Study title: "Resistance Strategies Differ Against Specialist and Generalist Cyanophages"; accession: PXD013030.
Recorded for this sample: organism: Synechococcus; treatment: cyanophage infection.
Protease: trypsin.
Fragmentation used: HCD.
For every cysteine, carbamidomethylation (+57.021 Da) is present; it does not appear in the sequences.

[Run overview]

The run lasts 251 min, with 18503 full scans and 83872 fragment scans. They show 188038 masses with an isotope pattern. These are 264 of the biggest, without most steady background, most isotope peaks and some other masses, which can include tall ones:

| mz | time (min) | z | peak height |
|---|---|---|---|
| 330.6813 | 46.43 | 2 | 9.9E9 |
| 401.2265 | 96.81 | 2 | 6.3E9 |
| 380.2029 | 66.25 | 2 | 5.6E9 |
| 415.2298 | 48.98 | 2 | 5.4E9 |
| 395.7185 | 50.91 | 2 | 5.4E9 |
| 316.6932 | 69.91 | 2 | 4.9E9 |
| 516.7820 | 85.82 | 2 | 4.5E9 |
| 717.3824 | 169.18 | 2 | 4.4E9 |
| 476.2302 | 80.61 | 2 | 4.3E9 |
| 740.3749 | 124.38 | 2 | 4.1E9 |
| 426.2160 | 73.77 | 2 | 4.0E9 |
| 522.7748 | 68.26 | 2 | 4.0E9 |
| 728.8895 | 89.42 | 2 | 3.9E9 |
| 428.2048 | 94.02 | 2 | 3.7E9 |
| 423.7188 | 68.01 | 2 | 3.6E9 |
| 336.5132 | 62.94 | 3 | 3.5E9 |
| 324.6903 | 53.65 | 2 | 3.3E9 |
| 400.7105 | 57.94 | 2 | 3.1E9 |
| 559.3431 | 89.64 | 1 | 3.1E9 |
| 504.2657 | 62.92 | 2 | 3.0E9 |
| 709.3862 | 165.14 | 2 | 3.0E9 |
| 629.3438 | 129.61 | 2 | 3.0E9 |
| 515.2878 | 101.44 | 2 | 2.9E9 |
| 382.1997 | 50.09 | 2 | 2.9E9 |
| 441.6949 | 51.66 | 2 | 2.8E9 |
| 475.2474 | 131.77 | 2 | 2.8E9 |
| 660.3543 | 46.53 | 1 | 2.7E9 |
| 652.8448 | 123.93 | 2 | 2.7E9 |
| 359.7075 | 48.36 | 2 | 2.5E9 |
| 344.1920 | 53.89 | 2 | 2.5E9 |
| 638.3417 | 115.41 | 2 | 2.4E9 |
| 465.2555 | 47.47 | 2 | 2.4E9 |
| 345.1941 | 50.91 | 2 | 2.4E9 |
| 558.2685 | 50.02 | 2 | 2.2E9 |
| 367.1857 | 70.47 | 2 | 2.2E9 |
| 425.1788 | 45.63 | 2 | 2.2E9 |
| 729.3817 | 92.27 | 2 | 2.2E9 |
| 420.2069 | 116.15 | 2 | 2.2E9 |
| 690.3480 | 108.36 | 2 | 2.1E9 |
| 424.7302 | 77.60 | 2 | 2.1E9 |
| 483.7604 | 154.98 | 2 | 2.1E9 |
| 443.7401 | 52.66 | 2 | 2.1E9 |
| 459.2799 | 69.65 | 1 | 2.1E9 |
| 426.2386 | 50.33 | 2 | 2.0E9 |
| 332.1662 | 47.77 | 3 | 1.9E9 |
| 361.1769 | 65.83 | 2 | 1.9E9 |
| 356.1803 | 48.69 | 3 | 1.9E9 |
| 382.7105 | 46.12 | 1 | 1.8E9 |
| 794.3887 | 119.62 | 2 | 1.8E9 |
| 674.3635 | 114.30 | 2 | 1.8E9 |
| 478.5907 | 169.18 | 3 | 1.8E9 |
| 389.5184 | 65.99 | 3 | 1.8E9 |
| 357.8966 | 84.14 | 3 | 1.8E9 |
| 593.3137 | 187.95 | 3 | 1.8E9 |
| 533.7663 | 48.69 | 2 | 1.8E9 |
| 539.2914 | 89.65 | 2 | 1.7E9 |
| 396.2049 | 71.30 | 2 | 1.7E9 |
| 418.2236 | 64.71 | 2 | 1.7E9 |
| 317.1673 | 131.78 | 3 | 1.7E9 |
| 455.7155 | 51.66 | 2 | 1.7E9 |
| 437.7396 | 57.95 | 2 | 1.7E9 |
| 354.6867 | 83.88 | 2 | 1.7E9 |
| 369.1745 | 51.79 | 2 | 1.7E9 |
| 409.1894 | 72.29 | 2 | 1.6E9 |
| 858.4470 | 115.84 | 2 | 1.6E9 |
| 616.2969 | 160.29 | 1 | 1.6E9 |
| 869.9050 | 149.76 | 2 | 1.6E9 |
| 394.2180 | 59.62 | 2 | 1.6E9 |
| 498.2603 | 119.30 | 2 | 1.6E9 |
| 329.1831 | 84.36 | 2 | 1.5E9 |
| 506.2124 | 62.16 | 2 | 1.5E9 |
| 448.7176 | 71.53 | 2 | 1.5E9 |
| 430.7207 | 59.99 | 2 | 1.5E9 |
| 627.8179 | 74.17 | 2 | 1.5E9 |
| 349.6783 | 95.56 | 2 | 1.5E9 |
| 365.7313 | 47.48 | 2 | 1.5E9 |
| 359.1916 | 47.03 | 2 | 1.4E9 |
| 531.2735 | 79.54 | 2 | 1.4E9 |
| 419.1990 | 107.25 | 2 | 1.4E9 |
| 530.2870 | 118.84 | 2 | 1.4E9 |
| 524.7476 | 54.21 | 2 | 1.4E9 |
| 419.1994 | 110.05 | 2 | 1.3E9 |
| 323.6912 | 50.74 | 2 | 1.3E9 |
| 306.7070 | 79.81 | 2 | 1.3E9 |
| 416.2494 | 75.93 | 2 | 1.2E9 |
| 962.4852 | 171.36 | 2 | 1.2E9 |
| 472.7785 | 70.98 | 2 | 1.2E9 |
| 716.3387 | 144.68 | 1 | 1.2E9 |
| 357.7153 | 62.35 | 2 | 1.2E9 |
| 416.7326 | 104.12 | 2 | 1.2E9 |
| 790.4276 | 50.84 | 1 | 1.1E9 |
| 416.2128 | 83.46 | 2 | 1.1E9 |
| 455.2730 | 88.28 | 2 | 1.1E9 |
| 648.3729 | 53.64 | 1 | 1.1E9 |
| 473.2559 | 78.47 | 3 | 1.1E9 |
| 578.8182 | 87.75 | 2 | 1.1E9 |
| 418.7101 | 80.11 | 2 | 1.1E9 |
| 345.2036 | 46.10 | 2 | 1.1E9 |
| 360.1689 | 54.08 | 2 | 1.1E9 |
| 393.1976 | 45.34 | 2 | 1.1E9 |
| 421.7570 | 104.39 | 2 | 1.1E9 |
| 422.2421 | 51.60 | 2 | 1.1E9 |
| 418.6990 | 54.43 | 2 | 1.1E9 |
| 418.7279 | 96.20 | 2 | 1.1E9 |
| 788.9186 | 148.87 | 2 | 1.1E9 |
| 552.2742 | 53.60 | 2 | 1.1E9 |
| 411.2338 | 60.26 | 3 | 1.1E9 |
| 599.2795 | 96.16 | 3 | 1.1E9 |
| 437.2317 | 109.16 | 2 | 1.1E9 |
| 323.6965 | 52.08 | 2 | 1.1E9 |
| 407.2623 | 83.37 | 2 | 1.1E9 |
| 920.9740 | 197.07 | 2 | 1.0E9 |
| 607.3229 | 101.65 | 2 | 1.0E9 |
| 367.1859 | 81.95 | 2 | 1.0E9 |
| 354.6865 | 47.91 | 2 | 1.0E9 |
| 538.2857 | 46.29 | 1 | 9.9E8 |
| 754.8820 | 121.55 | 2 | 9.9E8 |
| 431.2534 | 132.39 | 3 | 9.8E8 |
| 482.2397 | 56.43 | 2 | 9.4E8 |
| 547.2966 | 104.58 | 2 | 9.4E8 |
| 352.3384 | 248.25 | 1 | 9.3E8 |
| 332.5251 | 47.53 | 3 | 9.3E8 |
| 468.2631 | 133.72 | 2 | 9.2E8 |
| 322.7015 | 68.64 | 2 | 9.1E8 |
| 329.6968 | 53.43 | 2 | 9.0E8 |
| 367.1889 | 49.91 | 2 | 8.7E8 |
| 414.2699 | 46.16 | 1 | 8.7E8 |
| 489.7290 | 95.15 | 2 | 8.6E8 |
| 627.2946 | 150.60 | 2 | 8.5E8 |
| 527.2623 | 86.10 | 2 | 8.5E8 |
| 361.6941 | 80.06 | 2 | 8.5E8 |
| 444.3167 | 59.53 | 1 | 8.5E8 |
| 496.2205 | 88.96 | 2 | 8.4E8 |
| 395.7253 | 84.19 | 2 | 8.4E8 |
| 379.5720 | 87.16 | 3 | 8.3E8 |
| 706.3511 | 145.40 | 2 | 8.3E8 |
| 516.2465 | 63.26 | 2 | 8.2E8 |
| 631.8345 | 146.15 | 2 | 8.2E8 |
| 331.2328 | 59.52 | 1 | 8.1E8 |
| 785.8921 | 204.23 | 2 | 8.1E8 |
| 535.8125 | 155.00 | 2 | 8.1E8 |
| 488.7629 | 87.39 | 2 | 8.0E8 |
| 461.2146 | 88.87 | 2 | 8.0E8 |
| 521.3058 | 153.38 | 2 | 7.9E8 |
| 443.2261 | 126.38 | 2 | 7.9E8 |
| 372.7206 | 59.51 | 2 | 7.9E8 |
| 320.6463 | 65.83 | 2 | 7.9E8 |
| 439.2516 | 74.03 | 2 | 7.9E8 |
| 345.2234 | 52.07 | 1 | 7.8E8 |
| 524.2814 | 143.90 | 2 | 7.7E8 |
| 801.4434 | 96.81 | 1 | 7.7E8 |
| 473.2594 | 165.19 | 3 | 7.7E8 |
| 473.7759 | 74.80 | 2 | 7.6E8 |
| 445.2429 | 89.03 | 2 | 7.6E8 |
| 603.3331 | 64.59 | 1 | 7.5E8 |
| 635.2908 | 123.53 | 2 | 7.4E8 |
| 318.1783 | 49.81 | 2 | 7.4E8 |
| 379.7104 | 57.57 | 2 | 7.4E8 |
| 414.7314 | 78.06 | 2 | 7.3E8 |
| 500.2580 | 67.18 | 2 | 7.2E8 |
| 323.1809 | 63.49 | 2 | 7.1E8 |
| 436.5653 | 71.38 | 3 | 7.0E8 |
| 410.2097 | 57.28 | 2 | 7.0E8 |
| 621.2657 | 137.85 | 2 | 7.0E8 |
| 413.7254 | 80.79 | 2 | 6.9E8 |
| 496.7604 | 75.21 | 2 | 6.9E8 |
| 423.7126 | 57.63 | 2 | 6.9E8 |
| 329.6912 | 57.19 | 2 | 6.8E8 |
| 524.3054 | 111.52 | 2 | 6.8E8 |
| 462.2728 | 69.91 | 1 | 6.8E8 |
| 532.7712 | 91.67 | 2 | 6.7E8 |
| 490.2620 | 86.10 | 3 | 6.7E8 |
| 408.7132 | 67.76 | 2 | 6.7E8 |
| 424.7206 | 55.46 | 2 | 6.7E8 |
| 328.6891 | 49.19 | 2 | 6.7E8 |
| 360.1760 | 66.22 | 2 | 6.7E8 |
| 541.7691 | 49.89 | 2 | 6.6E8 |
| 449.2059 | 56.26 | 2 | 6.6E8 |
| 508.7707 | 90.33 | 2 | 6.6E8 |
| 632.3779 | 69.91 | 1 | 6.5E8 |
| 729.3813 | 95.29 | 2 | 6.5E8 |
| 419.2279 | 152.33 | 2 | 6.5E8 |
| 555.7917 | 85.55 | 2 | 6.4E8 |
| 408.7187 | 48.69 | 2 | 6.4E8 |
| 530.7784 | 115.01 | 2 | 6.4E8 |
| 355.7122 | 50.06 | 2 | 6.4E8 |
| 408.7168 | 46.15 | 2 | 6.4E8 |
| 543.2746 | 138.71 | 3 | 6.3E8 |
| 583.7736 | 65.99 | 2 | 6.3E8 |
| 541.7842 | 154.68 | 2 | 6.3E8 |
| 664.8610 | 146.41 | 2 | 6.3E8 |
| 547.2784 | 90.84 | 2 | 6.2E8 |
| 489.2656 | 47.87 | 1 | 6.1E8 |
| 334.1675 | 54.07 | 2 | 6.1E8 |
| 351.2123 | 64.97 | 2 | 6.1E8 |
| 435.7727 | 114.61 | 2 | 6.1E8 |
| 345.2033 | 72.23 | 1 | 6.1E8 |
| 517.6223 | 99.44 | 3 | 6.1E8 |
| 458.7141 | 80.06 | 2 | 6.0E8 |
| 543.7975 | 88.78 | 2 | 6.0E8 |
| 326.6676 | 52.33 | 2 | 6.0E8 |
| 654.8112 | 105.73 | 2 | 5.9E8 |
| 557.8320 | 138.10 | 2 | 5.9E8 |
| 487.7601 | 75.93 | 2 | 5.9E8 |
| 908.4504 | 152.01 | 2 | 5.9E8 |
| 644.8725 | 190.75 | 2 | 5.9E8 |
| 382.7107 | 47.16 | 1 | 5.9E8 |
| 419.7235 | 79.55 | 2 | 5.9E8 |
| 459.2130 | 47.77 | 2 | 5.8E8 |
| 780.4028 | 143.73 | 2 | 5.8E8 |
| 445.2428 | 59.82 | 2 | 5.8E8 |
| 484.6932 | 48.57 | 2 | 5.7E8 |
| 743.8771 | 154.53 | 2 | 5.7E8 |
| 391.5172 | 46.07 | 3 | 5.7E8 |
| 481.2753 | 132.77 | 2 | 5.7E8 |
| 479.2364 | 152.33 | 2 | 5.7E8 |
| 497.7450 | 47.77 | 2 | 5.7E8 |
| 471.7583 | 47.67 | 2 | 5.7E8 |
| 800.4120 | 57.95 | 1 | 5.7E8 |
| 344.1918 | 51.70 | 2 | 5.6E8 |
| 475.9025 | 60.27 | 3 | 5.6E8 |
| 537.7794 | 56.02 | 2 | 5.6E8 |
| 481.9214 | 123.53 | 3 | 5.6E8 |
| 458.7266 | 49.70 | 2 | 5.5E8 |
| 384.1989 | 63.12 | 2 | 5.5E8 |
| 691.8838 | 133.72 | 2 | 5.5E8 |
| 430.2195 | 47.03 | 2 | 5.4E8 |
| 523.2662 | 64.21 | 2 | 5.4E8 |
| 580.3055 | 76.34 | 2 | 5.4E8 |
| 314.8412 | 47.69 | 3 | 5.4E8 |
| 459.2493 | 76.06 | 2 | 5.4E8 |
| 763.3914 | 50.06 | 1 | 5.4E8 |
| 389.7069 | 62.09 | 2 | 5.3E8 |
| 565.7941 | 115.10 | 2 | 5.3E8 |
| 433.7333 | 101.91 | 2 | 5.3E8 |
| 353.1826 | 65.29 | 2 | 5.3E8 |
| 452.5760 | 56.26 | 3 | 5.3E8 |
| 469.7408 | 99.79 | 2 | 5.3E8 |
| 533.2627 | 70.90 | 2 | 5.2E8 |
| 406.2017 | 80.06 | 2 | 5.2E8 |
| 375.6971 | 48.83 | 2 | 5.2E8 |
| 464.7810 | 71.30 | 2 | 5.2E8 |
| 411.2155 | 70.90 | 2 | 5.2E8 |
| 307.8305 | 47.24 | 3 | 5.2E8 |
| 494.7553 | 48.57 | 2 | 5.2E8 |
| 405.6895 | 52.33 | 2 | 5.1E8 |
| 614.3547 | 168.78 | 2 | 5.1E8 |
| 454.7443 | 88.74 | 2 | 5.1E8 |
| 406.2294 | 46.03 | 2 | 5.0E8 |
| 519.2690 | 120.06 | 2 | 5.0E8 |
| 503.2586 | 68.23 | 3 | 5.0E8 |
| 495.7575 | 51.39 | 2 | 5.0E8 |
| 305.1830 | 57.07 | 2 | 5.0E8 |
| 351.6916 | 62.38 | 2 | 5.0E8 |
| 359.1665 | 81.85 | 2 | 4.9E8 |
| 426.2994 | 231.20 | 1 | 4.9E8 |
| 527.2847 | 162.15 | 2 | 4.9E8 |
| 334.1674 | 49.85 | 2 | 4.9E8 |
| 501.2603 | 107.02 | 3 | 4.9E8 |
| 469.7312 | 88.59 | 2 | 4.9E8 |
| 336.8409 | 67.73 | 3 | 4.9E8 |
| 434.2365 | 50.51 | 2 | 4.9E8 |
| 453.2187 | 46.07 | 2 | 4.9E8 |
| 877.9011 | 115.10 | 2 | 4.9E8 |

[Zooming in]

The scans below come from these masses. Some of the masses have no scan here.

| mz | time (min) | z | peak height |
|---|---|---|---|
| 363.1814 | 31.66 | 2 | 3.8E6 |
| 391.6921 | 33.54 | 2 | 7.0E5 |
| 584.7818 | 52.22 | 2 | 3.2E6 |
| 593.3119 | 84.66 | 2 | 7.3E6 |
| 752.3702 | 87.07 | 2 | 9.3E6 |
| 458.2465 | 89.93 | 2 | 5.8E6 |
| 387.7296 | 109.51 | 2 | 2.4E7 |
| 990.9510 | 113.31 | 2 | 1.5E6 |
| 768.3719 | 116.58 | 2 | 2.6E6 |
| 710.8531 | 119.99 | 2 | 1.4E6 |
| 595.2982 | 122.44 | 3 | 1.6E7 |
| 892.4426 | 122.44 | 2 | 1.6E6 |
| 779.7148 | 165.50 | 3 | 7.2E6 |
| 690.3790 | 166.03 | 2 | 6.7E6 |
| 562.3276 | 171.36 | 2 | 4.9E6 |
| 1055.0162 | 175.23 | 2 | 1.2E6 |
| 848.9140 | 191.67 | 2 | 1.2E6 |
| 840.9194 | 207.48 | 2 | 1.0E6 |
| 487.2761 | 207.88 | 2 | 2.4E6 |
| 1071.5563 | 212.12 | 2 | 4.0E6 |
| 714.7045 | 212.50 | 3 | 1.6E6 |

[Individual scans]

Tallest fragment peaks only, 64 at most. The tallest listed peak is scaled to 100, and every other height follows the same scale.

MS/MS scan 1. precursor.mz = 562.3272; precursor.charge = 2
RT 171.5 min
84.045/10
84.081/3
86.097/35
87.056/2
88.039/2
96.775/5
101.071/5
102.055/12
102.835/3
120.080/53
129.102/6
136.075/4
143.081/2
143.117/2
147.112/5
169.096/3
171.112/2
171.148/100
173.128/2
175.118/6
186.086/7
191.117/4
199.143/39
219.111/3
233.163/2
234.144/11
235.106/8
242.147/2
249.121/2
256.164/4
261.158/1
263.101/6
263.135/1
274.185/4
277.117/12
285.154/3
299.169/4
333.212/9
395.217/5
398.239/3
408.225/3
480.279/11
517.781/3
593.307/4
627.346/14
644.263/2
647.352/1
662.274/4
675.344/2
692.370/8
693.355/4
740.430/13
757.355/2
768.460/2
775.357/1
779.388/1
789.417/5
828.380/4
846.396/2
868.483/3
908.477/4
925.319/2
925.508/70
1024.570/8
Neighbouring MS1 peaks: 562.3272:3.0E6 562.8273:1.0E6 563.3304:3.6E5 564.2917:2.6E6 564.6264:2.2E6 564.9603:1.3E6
Peaks accounted for:
  147.112 y1+
  234.144 y2+
  333.212 y3+
  480.279 y4+
  627.346 y5+
  740.430 y6+
  868.483 y7+
  925.508 y8+
  1024.570 y9+
  199.143 b2+
  256.164 b3+
  129.102 y1-H2O+
  908.477 y8-NH3+
  171.148 a2+
  186.086 internal GQ
  233.163 internal LF-CO
  242.147 internal QL
  261.158 internal LF
  285.154 internal VGQ
  299.169 internal GQL
  398.239 internal VGQL
  408.225 internal LFF
  84.045 imm Q-NH3
  84.081 imm K-NH3
  86.097 imm L/I
  101.071 imm Q
  120.080 imm F
Best hit: VVGQLFFVSK
Chance of being right: 99%

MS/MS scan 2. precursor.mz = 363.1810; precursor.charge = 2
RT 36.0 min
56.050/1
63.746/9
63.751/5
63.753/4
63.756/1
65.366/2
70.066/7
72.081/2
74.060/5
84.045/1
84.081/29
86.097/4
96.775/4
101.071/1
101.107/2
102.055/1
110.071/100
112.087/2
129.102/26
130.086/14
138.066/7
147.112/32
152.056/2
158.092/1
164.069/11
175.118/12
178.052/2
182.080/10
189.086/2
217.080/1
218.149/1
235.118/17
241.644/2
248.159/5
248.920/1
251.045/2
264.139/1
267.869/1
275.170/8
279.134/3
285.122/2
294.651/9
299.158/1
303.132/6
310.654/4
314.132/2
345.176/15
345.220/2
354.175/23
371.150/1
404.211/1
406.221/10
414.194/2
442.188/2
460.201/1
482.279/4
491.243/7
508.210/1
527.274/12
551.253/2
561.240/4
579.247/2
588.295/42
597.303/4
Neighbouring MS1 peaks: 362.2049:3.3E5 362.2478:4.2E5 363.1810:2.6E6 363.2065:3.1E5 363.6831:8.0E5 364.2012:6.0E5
Peaks accounted for:
  147.112 y1+
  218.149 y2+
  275.170 y3+
  404.211 y4+
  491.243 y5+
  588.295 y6+
  294.651 y6++
  235.118 b2+
  508.210 b5+
  579.247 b6+
  129.102 y1-H2O+
  130.086 y1-NH3+
  561.240 b6-H2O+
  551.253 a6+
  354.175 parent-H2O++
  189.086 internal SE-CO
  217.080 internal SE
  314.132 internal PSE
  442.188 internal PSEGA
  70.066 imm P
  84.045 imm E-H2O
  84.081 imm K-NH3
  101.107 imm K
  102.055 imm E
  110.071 imm H
Best hit: HPSEGAK
Chance of being right: 99%

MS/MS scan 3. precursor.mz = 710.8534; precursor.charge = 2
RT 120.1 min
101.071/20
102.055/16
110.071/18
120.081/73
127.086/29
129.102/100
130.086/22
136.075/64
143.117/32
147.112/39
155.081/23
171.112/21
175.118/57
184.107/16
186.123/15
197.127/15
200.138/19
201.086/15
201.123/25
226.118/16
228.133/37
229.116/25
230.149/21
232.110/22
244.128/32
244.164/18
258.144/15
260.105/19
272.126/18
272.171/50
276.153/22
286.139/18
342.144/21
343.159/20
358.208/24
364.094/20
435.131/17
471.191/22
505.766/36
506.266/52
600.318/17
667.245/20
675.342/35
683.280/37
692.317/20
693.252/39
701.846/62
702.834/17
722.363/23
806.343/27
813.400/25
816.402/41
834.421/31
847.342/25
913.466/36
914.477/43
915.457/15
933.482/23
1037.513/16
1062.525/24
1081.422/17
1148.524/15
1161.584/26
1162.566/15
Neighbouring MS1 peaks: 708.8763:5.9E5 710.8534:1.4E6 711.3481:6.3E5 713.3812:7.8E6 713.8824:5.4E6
Peaks accounted for:
  276.153 y2+
  834.421 y7+
  933.482 y8+
  1062.525 y9+
  1161.584 y10+
  260.105 b2+
  258.144 y2-H2O+
  816.402 y7-H2O+
  342.144 b3-NH3+
  471.191 b4-NH3+
  101.071 a1+
  232.110 a2+
  701.846 parent-H2O++
  102.055 imm E
Best hit: QMVEVQDTITKE
Chance of being right: 80%
Next best: none of these, probability 20%

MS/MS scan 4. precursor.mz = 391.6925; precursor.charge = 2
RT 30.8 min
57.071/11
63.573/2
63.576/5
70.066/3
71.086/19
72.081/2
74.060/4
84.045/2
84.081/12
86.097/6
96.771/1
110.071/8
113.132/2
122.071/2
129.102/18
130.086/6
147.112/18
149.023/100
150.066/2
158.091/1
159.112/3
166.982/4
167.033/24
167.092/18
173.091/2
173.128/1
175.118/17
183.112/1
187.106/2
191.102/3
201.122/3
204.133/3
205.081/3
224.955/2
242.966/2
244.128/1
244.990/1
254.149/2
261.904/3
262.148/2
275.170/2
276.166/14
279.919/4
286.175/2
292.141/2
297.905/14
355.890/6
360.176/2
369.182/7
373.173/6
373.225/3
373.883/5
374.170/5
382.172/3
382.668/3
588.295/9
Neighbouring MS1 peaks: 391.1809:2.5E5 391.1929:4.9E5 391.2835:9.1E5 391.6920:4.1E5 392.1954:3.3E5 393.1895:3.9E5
Peaks accounted for: none made
Best hit: none found

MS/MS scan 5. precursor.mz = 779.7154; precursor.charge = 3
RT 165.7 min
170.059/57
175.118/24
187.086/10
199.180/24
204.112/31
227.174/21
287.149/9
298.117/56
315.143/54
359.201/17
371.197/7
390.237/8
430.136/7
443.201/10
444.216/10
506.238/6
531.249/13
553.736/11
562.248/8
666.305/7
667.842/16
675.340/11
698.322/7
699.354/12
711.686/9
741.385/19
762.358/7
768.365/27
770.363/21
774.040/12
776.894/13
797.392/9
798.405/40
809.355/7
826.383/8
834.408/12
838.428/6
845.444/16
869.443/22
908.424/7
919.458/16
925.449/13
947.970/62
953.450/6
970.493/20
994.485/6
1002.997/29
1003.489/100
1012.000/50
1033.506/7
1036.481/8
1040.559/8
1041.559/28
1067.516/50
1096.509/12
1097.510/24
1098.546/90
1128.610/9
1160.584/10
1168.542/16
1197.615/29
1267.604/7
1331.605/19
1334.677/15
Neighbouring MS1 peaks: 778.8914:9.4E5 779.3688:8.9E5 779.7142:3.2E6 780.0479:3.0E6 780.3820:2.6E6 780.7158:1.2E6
Peaks accounted for:
  175.118 y1+
  444.216 y4+
  531.249 y5+
  741.385 y7+
  371.197 y7++
  798.405 y8+
  869.443 y9+
  970.493 y10+
  1098.546 y12+
  1197.615 y13+
  1334.677 y14+
  667.842 y14++
  776.894 y16++
  834.408 y17++
  919.458 y19++
  947.970 y20++
  1012.000 y21++
  315.143 b2+
  443.201 b3+
  770.363 b15++
  1002.997 y21-H2O++
  1003.489 y21-NH3++
  1067.516 y22-NH3++
  298.117 b2-NH3+
  562.248 b10-NH3++
  287.149 a2+
  774.040 parent-NH3+++
Best hit: WQQGGLDFAHVGATAGPISGPDR
Chance of being right: 99%

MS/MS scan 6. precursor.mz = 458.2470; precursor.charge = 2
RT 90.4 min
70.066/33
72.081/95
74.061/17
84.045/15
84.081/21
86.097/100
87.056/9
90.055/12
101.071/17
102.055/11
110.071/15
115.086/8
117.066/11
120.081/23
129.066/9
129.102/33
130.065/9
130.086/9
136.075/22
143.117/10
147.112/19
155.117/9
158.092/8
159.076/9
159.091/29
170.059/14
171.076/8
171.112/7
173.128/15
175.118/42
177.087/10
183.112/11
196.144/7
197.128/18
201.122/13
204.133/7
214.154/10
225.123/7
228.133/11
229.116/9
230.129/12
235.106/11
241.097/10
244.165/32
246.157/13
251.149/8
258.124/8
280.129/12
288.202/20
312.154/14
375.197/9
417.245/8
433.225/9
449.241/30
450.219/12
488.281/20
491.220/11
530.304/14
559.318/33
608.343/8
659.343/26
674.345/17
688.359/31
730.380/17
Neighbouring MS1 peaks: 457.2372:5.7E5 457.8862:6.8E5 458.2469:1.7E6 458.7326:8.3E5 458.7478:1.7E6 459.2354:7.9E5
Peaks accounted for:
  175.118 y1+
  288.202 y2+
  417.245 y3+
  488.281 y4+
  559.318 y5+
  674.345 y6+
  158.092 y1-NH3+
  225.123 b2-NH3+
  101.071 a1+
  214.154 a2+
  449.241 parent-H2O++
  84.045 imm E-H2O
  86.097 imm L/I
  102.055 imm E
Best hit: QLDAAEIR
Chance of being right: 99%

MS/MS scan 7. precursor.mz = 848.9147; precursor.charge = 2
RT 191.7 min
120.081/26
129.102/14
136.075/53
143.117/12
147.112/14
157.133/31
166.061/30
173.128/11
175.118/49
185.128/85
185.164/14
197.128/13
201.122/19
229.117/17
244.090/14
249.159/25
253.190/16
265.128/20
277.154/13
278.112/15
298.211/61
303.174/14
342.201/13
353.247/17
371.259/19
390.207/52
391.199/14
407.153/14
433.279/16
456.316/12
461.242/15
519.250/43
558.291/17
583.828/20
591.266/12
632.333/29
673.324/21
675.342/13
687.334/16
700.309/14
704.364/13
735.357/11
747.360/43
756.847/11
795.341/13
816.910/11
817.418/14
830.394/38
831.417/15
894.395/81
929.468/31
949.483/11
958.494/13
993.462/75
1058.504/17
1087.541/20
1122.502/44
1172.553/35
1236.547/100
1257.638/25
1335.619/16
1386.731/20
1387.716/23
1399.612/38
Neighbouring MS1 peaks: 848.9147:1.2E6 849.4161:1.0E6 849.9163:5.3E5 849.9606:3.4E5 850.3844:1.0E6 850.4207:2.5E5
Peaks accounted for:
  175.118 y1+
  303.174 y2+
  390.207 y3+
  519.250 y4+
  632.333 y5+
  747.360 y6+
  894.395 y7+
  993.462 y8+
  1122.502 y9+
  1236.547 y10+
  1399.612 y11+
  700.309 y11++
  756.847 y12++
  185.128 b2+
  298.211 b3+
  704.364 b6+
  830.394 y7-CH4SO+
  929.468 y8-CH4SO+
  1058.504 y9-CH4SO+
  1172.553 y10-CH4SO+
  1335.619 y11-CH4SO+
  558.291 b5-NH3+
  687.334 b6-NH3+
  157.133 a2+
  816.910 parent-CH4SO++
  201.122 internal EV-CO
  229.117 internal EV
  244.090 internal NE
  249.159 internal LY-CO
  277.154 internal LY
  278.112 internal YN
  407.153 internal YNE
  136.075 imm Y
  817.418 parent-CH4SO++ 13C
Best hit: LALYNEVM(+15.99)DLESQR
Chance of being right: 99%

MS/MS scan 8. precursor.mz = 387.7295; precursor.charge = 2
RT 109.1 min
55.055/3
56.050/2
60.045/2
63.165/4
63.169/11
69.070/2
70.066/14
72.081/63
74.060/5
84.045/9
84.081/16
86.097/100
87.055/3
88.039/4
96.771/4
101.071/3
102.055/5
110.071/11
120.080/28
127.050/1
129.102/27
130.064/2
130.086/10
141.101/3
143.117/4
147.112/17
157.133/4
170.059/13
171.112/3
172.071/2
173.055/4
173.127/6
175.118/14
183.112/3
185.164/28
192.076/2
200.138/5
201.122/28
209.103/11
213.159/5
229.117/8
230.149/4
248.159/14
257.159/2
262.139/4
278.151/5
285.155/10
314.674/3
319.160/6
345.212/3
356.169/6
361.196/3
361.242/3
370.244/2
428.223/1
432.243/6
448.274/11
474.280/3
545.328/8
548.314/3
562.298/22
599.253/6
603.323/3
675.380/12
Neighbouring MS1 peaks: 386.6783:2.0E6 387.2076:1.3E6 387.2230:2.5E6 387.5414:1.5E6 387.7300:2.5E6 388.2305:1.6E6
Peaks accounted for:
  147.112 y1+
  278.151 y2+
  562.298 y5+
  675.380 y6+
  213.159 b2+
  129.102 y1-H2O+
  130.086 y1-NH3+
  185.164 a2+
  143.117 internal LG-CO
  171.112 internal LG
  172.071 internal GN
  285.155 internal LGN
  72.081 imm V
  84.081 imm K-NH3
  86.097 imm L/I
  87.055 imm N
Best hit: VLGNLMK
Chance of being right: 90%

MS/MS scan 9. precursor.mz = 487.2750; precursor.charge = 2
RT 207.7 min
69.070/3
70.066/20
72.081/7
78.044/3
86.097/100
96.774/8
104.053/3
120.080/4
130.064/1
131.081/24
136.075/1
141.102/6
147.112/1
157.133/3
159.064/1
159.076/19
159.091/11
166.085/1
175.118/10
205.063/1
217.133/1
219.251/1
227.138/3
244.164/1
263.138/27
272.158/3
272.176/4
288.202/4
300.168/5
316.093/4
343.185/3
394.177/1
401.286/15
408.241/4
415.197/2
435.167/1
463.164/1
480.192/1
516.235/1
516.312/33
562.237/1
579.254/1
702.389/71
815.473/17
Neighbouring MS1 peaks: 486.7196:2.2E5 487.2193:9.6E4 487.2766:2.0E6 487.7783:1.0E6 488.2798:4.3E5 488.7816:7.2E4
Peaks accounted for:
  175.118 y1+
  288.202 y2+
  401.286 y3+
  516.312 y4+
  702.389 y5+
  815.473 y6+
  408.241 y6++
  159.076 b2+
  272.158 b3+
  343.185 y5-NH3++
  131.081 a2+
  244.164 a3+
  272.176 internal IW-CO
  300.168 internal IW
  415.197 internal IWD
  86.097 imm L/I
  159.091 imm W
Best hit: SAIWDLLR
Chance of being right: 99%

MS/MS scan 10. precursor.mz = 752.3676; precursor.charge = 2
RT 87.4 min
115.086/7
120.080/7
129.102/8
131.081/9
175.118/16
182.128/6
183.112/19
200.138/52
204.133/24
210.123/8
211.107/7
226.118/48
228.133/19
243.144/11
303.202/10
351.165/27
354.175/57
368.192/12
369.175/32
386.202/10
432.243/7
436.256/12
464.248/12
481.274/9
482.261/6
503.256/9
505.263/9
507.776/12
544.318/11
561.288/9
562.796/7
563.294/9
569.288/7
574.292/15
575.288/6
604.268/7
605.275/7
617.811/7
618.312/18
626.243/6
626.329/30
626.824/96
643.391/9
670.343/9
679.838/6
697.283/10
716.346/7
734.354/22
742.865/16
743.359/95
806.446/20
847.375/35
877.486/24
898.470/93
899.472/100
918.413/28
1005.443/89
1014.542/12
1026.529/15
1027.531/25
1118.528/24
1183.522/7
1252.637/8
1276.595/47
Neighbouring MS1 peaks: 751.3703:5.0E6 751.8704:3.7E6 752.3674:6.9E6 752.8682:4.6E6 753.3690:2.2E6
Peaks accounted for:
  204.133 y2+
  303.202 y3+
  432.243 y4+
  561.288 y5+
  847.375 y8+
  918.413 y9+
  1005.443 y10+
  1118.528 y11+
  1276.595 y13+
  228.133 b2+
  386.202 b4+
  129.102 y1-H2O+
  210.123 b2-H2O+
  211.107 b2-NH3+
  368.192 b4-H2O+
  369.175 b4-NH3+
  481.274 b5-H2O+
  482.261 b5-NH3+
  569.288 b6-NH3+
  1183.522 b12-H2O+
  200.138 a2+
  743.359 parent-H2O++
Best hit: QVGTISAGNDEEVGK
Chance of being right: 99%

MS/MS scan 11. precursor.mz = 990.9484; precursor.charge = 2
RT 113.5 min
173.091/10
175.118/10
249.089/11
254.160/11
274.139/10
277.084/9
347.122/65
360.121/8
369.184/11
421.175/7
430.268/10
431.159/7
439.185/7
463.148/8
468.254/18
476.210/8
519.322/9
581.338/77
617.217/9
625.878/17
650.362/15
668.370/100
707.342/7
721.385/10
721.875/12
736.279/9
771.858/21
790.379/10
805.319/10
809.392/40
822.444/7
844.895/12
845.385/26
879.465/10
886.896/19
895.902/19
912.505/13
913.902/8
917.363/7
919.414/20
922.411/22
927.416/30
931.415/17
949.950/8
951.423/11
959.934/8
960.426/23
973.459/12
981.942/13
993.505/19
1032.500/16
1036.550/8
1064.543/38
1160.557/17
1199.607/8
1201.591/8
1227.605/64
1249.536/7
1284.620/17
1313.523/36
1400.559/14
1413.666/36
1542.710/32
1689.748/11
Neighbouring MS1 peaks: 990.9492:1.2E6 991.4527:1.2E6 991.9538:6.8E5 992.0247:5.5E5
Peaks accounted for:
  439.185 y4+
  1313.523 y13+
  1400.559 y14+
  254.160 b2+
  369.184 b3+
  468.254 b4+
  581.338 b5+
  668.370 b6+
  822.444 b8+
  879.465 b9+
  993.505 b10+
  1064.543 b11+
  1227.605 b12+
  1284.620 b13+
  1413.666 b14+
  707.342 b14++
  1542.710 b15+
  771.858 b15++
  1689.748 b16+
  845.385 b16++
  895.902 b17++
  931.415 b18++
  173.091 y2-H2O+
  274.139 y3-H2O+
  421.175 y4-H2O+
  736.279 y7-H2O+
  1249.536 y13-CH4SO+
  650.362 b6-H2O+
  886.896 b17-H2O++
  922.411 b18-H2O++
  1036.550 a11+
  1199.607 a12+
  981.942 parent-H2O++
  249.089 internal M(+15.99)T
  277.084 internal EM(+15.99)
  463.148 internal GEEM(+15.99)
Best hit: RPDVISPGGNAYGEEM(+15.99)TAT
Chance of being right: 99%

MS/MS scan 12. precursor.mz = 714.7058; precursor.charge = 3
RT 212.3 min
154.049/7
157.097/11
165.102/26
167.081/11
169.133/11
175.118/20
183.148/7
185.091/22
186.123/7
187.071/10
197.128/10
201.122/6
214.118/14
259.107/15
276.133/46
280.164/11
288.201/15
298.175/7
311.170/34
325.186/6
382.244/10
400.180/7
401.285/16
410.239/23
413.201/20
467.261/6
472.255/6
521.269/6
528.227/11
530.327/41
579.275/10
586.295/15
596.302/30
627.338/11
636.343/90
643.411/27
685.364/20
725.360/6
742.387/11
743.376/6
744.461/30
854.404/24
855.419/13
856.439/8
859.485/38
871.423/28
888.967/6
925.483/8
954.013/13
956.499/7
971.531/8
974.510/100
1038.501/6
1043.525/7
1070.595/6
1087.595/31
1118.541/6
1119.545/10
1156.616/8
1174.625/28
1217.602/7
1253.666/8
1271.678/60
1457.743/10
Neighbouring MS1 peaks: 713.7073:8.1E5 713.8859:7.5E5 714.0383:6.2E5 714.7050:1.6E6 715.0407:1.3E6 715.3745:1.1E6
Peaks accounted for:
  175.118 y1+
  288.201 y2+
  401.285 y3+
  530.327 y4+
  643.411 y5+
  744.461 y6+
  859.485 y7+
  974.510 y8+
  1087.595 y9+
  1174.625 y10+
  1271.678 y11+
  636.343 y11++
  1457.743 y13+
  276.133 b2+
  472.255 b4+
  586.295 b5+
  685.364 b6+
  742.387 b7+
  871.423 b8+
  956.499 y8-H2O+
  1156.616 y10-H2O+
  1253.666 y11-H2O+
  627.338 y11-H2O++
  925.483 y17-NH3++
  259.107 b2-NH3+
  725.360 b7-NH3+
  854.404 b8-NH3+
  157.097 internal VG
  167.081 internal PS-H2O
  169.133 internal PV-CO
  185.091 internal PS
  186.123 internal VN-CO
  187.071 internal GE
  197.128 internal PV
  201.122 internal SI
  214.118 internal VN
  280.164 internal PSI-H2O
  298.175 internal PSI
  311.170 internal PVN
  325.186 internal QPV
  400.180 internal NVGE
  410.239 internal PVNV
  413.201 internal PSID
  467.261 internal PVNVG
  528.227 internal PSIDD
  596.302 internal PVNVGE
Best hit: FQPVNVGEPSIDDTIEILR
Chance of being right: 99%

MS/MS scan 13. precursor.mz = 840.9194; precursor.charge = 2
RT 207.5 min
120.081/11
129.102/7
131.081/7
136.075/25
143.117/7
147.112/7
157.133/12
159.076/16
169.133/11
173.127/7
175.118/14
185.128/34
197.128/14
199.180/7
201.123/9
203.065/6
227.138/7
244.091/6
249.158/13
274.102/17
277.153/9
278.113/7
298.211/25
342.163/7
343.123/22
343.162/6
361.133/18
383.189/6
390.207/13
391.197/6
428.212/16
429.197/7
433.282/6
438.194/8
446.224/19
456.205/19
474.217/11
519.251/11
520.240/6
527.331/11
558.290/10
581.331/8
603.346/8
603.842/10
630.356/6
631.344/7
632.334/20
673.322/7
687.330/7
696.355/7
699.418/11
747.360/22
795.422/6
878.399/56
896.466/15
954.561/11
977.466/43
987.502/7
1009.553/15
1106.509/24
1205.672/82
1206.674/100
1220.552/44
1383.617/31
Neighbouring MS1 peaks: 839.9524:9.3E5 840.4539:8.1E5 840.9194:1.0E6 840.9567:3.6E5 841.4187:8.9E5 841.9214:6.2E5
Relative to scan 7, the neutral mass is about 15.99 Da lighter. The peaks in common include that scan's b2+, b3+, y1+, y3+, y4+, y5+ and y6+. Moved by the same mass: scan 7's y7+ to 878.399, y8+ to 977.466, y9+ to 1106.509, y10+ to 1220.552, y11+ to 1383.617.
Peaks accounted for:
  175.118 y1+
  390.207 y3+
  519.251 y4+
  632.334 y5+
  747.360 y6+
  878.399 y7+
  977.466 y8+
  1106.509 y9+
  1220.552 y10+
  1383.617 y11+
  185.128 b2+
  298.211 b3+
  558.290 b5-NH3+
  687.330 b6-NH3+
  157.133 a2+
  343.162 internal NEV
  391.197 internal LYN
  520.240 internal LYNE
  136.075 imm Y
Best hit: LALYNEVMDLESQR
Chance of being right: 99%

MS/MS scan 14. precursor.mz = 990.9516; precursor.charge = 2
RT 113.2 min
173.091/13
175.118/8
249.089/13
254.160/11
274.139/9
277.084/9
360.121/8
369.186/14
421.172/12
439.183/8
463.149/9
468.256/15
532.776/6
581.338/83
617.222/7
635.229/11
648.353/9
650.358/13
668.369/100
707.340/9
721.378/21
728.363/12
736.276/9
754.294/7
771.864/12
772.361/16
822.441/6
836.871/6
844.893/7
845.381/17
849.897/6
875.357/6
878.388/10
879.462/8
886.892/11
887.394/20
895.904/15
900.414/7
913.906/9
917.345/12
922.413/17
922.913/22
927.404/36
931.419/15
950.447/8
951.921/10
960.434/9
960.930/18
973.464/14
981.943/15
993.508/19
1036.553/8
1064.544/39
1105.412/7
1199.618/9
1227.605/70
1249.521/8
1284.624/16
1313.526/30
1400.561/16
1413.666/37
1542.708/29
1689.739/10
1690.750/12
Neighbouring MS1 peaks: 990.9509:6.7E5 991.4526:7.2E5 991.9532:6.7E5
The same precursor as scan 11 and at about the same time. Shared peaks include scan 11's b15++, b16+, b16++, b17++, b18++, y4+, y13+ and y14+.
Peaks accounted for:
  439.183 y4+
  754.294 y7+
  917.345 y8+
  1313.526 y13+
  1400.561 y14+
  254.160 b2+
  369.186 b3+
  468.256 b4+
  581.338 b5+
  668.369 b6+
  822.441 b8+
  879.462 b9+
  993.508 b10+
  1064.544 b11+
  532.776 b11++
  1227.605 b12+
  1284.624 b13+
  1413.666 b14+
  707.340 b14++
  1542.708 b15+
  771.864 b15++
  1689.739 b16+
  845.381 b16++
  895.904 b17++
  931.419 b18++
  173.091 y2-H2O+
  274.139 y3-H2O+
  421.172 y4-H2O+
  736.276 y7-H2O+
  1249.521 y13-CH4SO+
  650.358 b6-H2O+
  836.871 b16-NH3++
  886.892 b17-H2O++
  887.394 b17-NH3++
  922.413 b18-H2O++
  922.913 b18-NH3++
  1036.553 a11+
  1199.618 a12+
  981.943 parent-H2O++
  249.089 internal M(+15.99)T
  277.084 internal EM(+15.99)
  463.149 internal GEEM(+15.99)
  772.361 b15++ 13C
  1690.750 b16+ 13C
Best hit: RPDVISPGGNAYGEEM(+15.99)TAT
Chance of being right: 99%

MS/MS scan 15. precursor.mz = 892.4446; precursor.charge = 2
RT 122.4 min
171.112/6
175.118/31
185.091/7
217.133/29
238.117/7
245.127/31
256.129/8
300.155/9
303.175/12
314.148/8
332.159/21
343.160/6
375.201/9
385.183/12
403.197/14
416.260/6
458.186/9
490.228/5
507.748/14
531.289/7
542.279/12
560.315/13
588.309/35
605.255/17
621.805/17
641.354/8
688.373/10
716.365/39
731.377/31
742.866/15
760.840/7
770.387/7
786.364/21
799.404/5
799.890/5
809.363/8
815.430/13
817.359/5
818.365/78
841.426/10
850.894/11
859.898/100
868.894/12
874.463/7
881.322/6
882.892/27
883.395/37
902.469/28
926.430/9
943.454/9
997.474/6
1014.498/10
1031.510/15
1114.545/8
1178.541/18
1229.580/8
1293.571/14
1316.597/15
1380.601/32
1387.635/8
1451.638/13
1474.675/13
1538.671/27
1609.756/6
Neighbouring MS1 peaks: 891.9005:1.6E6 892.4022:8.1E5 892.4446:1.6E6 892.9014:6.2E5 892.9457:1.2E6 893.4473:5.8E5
Peaks accounted for:
  175.118 y1+
  731.377 y6+
  943.454 y8+
  1014.498 y9+
  507.748 y9++
  621.805 y11++
  742.866 y13++
  171.112 b2+
  300.155 b3+
  542.279 b5+
  641.354 b6+
  770.387 b7+
  841.426 b8+
  1609.756 b15+
  926.430 y8-NH3+
  997.474 y9-NH3+
Best hit: AVELEVEAPDAEEARR
Chance of being right: 99%

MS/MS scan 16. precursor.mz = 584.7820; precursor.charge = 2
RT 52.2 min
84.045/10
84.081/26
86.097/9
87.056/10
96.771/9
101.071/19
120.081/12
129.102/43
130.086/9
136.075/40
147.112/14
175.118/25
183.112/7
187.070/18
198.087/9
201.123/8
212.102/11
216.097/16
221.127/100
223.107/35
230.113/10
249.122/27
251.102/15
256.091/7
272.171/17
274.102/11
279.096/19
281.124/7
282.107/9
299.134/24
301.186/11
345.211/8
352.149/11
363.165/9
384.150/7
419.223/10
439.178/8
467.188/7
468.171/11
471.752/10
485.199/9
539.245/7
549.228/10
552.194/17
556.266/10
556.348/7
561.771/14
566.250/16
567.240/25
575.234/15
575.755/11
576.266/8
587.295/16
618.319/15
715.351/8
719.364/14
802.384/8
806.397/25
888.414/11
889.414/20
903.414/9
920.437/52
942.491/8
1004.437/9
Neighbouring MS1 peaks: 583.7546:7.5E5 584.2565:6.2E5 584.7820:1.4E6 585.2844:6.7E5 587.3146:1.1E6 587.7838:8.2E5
Peaks accounted for:
  147.112 y1+
  419.223 y4+
  618.319 y6+
  719.364 y7+
  806.397 y8+
  920.437 y9+
  249.122 b2+
  363.165 b3+
  129.102 y1-H2O+
  130.086 y1-NH3+
  903.414 y9-NH3+
  1004.437 b10-H2O+
  221.127 a2+
  576.266 parent-NH3++
  84.045 imm Q-NH3
  84.081 imm K-NH3
  87.056 imm N
  101.071 imm Q
  120.081 imm F
Best hit: TFNSTAQGSQK
Chance of being right: 99%

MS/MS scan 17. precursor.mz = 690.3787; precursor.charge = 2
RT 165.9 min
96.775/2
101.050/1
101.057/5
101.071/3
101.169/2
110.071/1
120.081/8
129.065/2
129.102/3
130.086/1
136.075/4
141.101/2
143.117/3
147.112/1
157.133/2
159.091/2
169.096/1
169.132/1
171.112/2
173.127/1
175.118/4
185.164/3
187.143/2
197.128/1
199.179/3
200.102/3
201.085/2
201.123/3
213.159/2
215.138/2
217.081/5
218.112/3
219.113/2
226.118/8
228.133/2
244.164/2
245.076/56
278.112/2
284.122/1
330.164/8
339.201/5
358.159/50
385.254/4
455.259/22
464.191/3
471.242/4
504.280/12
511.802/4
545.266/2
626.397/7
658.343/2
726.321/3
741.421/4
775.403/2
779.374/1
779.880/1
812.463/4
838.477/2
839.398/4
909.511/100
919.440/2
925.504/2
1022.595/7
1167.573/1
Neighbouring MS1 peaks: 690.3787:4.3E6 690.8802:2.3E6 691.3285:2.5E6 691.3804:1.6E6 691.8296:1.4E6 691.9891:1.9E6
Peaks accounted for:
  175.118 y1+
  385.254 y3+
  626.397 y5+
  741.421 y6+
  812.463 y7+
  909.511 y8+
  455.259 y8++
  1022.595 y9+
  511.802 y9++
  245.076 b2+
  358.159 b3+
  471.242 b4+
  217.081 a2+
  330.164 a3+
  141.101 internal PA-CO
  169.096 internal PA
  284.122 internal PAD
  339.201 internal QLP
  101.071 imm Q
Best hit: DEIIPADQLPLR
Chance of being right: 99%

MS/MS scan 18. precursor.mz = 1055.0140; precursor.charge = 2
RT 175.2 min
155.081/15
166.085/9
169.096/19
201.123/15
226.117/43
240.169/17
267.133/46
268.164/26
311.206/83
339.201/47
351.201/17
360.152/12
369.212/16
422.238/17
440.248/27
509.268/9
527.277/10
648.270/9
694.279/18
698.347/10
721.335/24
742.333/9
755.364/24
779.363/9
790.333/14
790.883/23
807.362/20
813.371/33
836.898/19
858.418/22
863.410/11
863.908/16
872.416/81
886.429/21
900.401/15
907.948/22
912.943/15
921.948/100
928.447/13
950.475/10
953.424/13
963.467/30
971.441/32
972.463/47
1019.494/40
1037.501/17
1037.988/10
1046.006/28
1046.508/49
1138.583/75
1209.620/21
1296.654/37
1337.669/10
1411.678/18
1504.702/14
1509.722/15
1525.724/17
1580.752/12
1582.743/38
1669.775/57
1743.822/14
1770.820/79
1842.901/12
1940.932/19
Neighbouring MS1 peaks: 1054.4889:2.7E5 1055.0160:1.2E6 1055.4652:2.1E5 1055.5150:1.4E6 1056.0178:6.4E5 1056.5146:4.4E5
Peaks accounted for:
  166.085 y1+
  267.133 y2+
  928.447 y8+
  1138.583 y10+
  1209.620 y11+
  1296.654 y12+
  1411.678 y13+
  1525.724 y14+
  1582.743 y15+
  1669.775 y16+
  1770.820 y17+
  1940.932 y19+
  1019.494 y20++
  169.096 b2+
  226.117 b3+
  339.201 b4+
  440.248 b5+
  527.277 b6+
  698.347 b8+
  813.371 b9+
  900.401 b10+
  971.441 b11+
  1337.669 b14+
  1509.722 b16+
  755.364 b16++
  1580.752 b17+
  790.883 b17++
  1743.822 b18+
  872.416 b18++
  1842.901 b19+
  921.948 b19++
  972.463 b20++
  422.238 b5-H2O+
  509.268 b6-H2O+
  953.424 b11-H2O+
  863.410 b18-H2O++
  863.908 b18-NH3++
  912.943 b19-H2O++
  963.467 b20-H2O++
  311.206 a4+
  1046.006 parent-H2O++
  155.081 internal PG
  201.123 internal VT
  268.164 internal PGI
  360.152 internal TSGN
  369.212 internal PGIT
  1046.508 parent-H2O++ 13C
Best hit: APGITSGNDSAPLRGDAYVTF
Chance of being right: 99%

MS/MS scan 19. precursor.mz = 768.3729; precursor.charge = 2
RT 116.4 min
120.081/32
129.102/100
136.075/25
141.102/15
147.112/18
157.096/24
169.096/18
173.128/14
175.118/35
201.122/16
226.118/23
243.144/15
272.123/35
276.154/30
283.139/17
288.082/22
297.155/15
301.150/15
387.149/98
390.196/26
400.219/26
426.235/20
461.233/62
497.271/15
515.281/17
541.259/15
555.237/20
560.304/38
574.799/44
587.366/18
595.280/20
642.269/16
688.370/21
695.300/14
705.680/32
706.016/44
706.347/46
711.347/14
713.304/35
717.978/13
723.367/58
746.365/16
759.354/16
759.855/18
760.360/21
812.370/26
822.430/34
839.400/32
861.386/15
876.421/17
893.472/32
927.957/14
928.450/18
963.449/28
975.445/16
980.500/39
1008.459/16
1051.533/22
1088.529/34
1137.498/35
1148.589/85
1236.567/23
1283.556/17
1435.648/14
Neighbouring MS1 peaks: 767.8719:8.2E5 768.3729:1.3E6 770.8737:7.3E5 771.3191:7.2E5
Peaks accounted for:
  147.112 y1+
  276.154 y2+
  746.365 y7+
  861.386 y8+
  1008.459 y9+
  1137.498 y10+
  1236.567 y11+
  711.347 y13++
  129.102 y1-H2O+
  283.139 b3-NH3+
  759.354 parent-H2O++
  759.855 parent-NH3++
  120.081 imm F
  760.360 parent-NH3++ 13C
Best hit: NGKVEFDGNLEGEK
Chance of being right: 90%

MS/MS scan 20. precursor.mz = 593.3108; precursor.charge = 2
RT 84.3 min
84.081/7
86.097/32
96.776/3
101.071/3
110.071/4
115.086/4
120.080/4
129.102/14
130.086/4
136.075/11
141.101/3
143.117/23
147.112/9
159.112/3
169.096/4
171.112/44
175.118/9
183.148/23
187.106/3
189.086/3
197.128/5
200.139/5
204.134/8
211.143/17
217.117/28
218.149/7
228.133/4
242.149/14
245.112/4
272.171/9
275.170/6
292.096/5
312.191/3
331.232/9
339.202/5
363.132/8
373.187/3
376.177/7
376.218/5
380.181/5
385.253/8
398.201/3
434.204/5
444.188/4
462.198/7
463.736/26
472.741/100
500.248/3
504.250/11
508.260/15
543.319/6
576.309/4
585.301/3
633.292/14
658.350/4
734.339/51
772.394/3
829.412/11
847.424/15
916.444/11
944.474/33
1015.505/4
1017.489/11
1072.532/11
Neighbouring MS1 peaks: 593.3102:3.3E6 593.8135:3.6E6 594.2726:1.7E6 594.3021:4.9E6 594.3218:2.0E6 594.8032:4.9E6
Peaks accounted for:
  175.118 y1+
  504.250 y4+
  633.292 y5+
  734.339 y6+
  847.424 y7+
  944.474 y8+
  472.741 y8++
  1015.505 y9+
  508.260 y9++
  1072.532 y10+
  171.112 b2+
  242.149 b3+
  339.202 b4+
  829.412 y7-H2O+
  463.736 y8-H2O++
  143.117 a2+
  141.101 internal AP-CO
  169.096 internal AP
  183.148 internal PL-CO
  211.143 internal PL
  312.191 internal PLT
  86.097 imm L/I
  101.071 imm Q
Best hit: IGAPLTESNQR
Chance of being right: 99%

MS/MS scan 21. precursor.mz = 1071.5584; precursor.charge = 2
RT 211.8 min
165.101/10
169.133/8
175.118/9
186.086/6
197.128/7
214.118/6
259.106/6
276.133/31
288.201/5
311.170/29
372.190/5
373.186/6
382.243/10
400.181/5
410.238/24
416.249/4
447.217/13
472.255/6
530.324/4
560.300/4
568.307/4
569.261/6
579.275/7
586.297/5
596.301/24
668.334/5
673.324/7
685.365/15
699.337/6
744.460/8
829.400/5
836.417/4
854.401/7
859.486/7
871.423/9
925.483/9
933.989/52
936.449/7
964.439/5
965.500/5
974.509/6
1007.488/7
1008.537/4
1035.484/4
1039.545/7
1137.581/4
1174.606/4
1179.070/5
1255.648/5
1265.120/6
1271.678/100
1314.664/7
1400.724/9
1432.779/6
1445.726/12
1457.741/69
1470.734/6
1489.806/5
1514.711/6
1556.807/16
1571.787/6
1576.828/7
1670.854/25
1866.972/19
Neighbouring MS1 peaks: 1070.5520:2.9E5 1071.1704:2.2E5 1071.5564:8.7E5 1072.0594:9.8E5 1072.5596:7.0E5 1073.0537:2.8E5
The same neutral mass as scan 12, at another charge. Recurring here: that scan's y1+, y2+, y4+, y6+, y7+, y8+, y11+ and y13+.
Peaks accounted for:
  175.118 y1+
  288.201 y2+
  530.324 y4+
  744.460 y6+
  859.486 y7+
  974.509 y8+
  1271.678 y11+
  1400.724 y12+
  1457.741 y13+
  1556.807 y14+
  1670.854 y15+
  1866.972 y17+
  933.989 y17++
  276.133 b2+
  373.186 b3+
  472.255 b4+
  586.297 b5+
  685.365 b6+
  871.423 b8+
  925.483 y17-NH3++
  259.106 b2-NH3+
  668.334 b6-NH3+
  854.401 b8-NH3+
  169.133 internal PV-CO
  197.128 internal PV
  214.118 internal VN
  311.170 internal PVN
  400.181 internal NVGE
  410.238 internal PVNV
  596.301 internal PVNVGE
Best hit: FQPVNVGEPSIDDTIEILR
Chance of being right: 99%

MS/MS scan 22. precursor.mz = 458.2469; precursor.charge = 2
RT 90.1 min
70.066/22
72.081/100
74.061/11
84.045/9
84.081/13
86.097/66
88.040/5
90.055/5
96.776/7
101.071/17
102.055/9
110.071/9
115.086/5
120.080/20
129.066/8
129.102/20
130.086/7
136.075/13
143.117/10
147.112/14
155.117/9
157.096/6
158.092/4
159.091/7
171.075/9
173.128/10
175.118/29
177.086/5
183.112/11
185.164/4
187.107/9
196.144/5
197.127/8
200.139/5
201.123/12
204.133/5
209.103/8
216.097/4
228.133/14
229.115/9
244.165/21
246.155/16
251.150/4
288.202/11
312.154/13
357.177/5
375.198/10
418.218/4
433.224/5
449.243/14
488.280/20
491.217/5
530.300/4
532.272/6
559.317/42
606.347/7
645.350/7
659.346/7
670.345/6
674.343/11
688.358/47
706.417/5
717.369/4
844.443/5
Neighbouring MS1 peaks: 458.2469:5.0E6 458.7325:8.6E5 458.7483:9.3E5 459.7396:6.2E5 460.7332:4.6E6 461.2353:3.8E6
The same precursor as scan 6 and at about the same time. Recurring here: that scan's y1+, y2+, y4+, y5+ and y6+.
Peaks accounted for:
  175.118 y1+
  288.202 y2+
  488.280 y4+
  559.317 y5+
  674.343 y6+
  357.177 b3+
  158.092 y1-NH3+
  101.071 a1+
  449.243 parent-H2O++
  84.045 imm E-H2O
  86.097 imm L/I
  88.040 imm D
  102.055 imm E
Best hit: QLDAAEIR
Chance of being right: 90%

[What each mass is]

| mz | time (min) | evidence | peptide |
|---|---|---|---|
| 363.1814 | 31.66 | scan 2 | HPSEGAK |
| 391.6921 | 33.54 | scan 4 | unlabelled |
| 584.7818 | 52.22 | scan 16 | TFNSTAQGSQK |
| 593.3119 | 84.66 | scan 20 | IGAPLTESNQR |
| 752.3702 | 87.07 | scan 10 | QVGTISAGNDEEVGK |
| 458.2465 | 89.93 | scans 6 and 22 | QLDAAEIR |
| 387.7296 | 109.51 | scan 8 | VLGNLMK |
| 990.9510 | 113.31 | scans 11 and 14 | RPDVISPGGNAYGEEM(+15.99)TAT |
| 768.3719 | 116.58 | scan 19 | NGKVEFDGNLEGEK |
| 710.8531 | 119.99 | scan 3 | QMVEVQDTITKE (uncertain) |
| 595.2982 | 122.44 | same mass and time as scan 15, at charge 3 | AVELEVEAPDAEEARR |
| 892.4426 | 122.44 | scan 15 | AVELEVEAPDAEEARR |
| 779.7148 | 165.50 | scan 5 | WQQGGLDFAHVGATAGPISGPDR |
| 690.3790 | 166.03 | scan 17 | DEIIPADQLPLR |
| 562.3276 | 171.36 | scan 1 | VVGQLFFVSK |
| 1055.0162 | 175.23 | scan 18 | APGITSGNDSAPLRGDAYVTF |
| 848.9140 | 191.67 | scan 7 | LALYNEVM(+15.99)DLESQR |
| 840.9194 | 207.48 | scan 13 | LALYNEVMDLESQR |
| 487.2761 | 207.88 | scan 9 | SAIWDLLR |
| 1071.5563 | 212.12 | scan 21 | FQPVNVGEPSIDDTIEILR |
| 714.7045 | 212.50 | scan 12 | FQPVNVGEPSIDDTIEILR |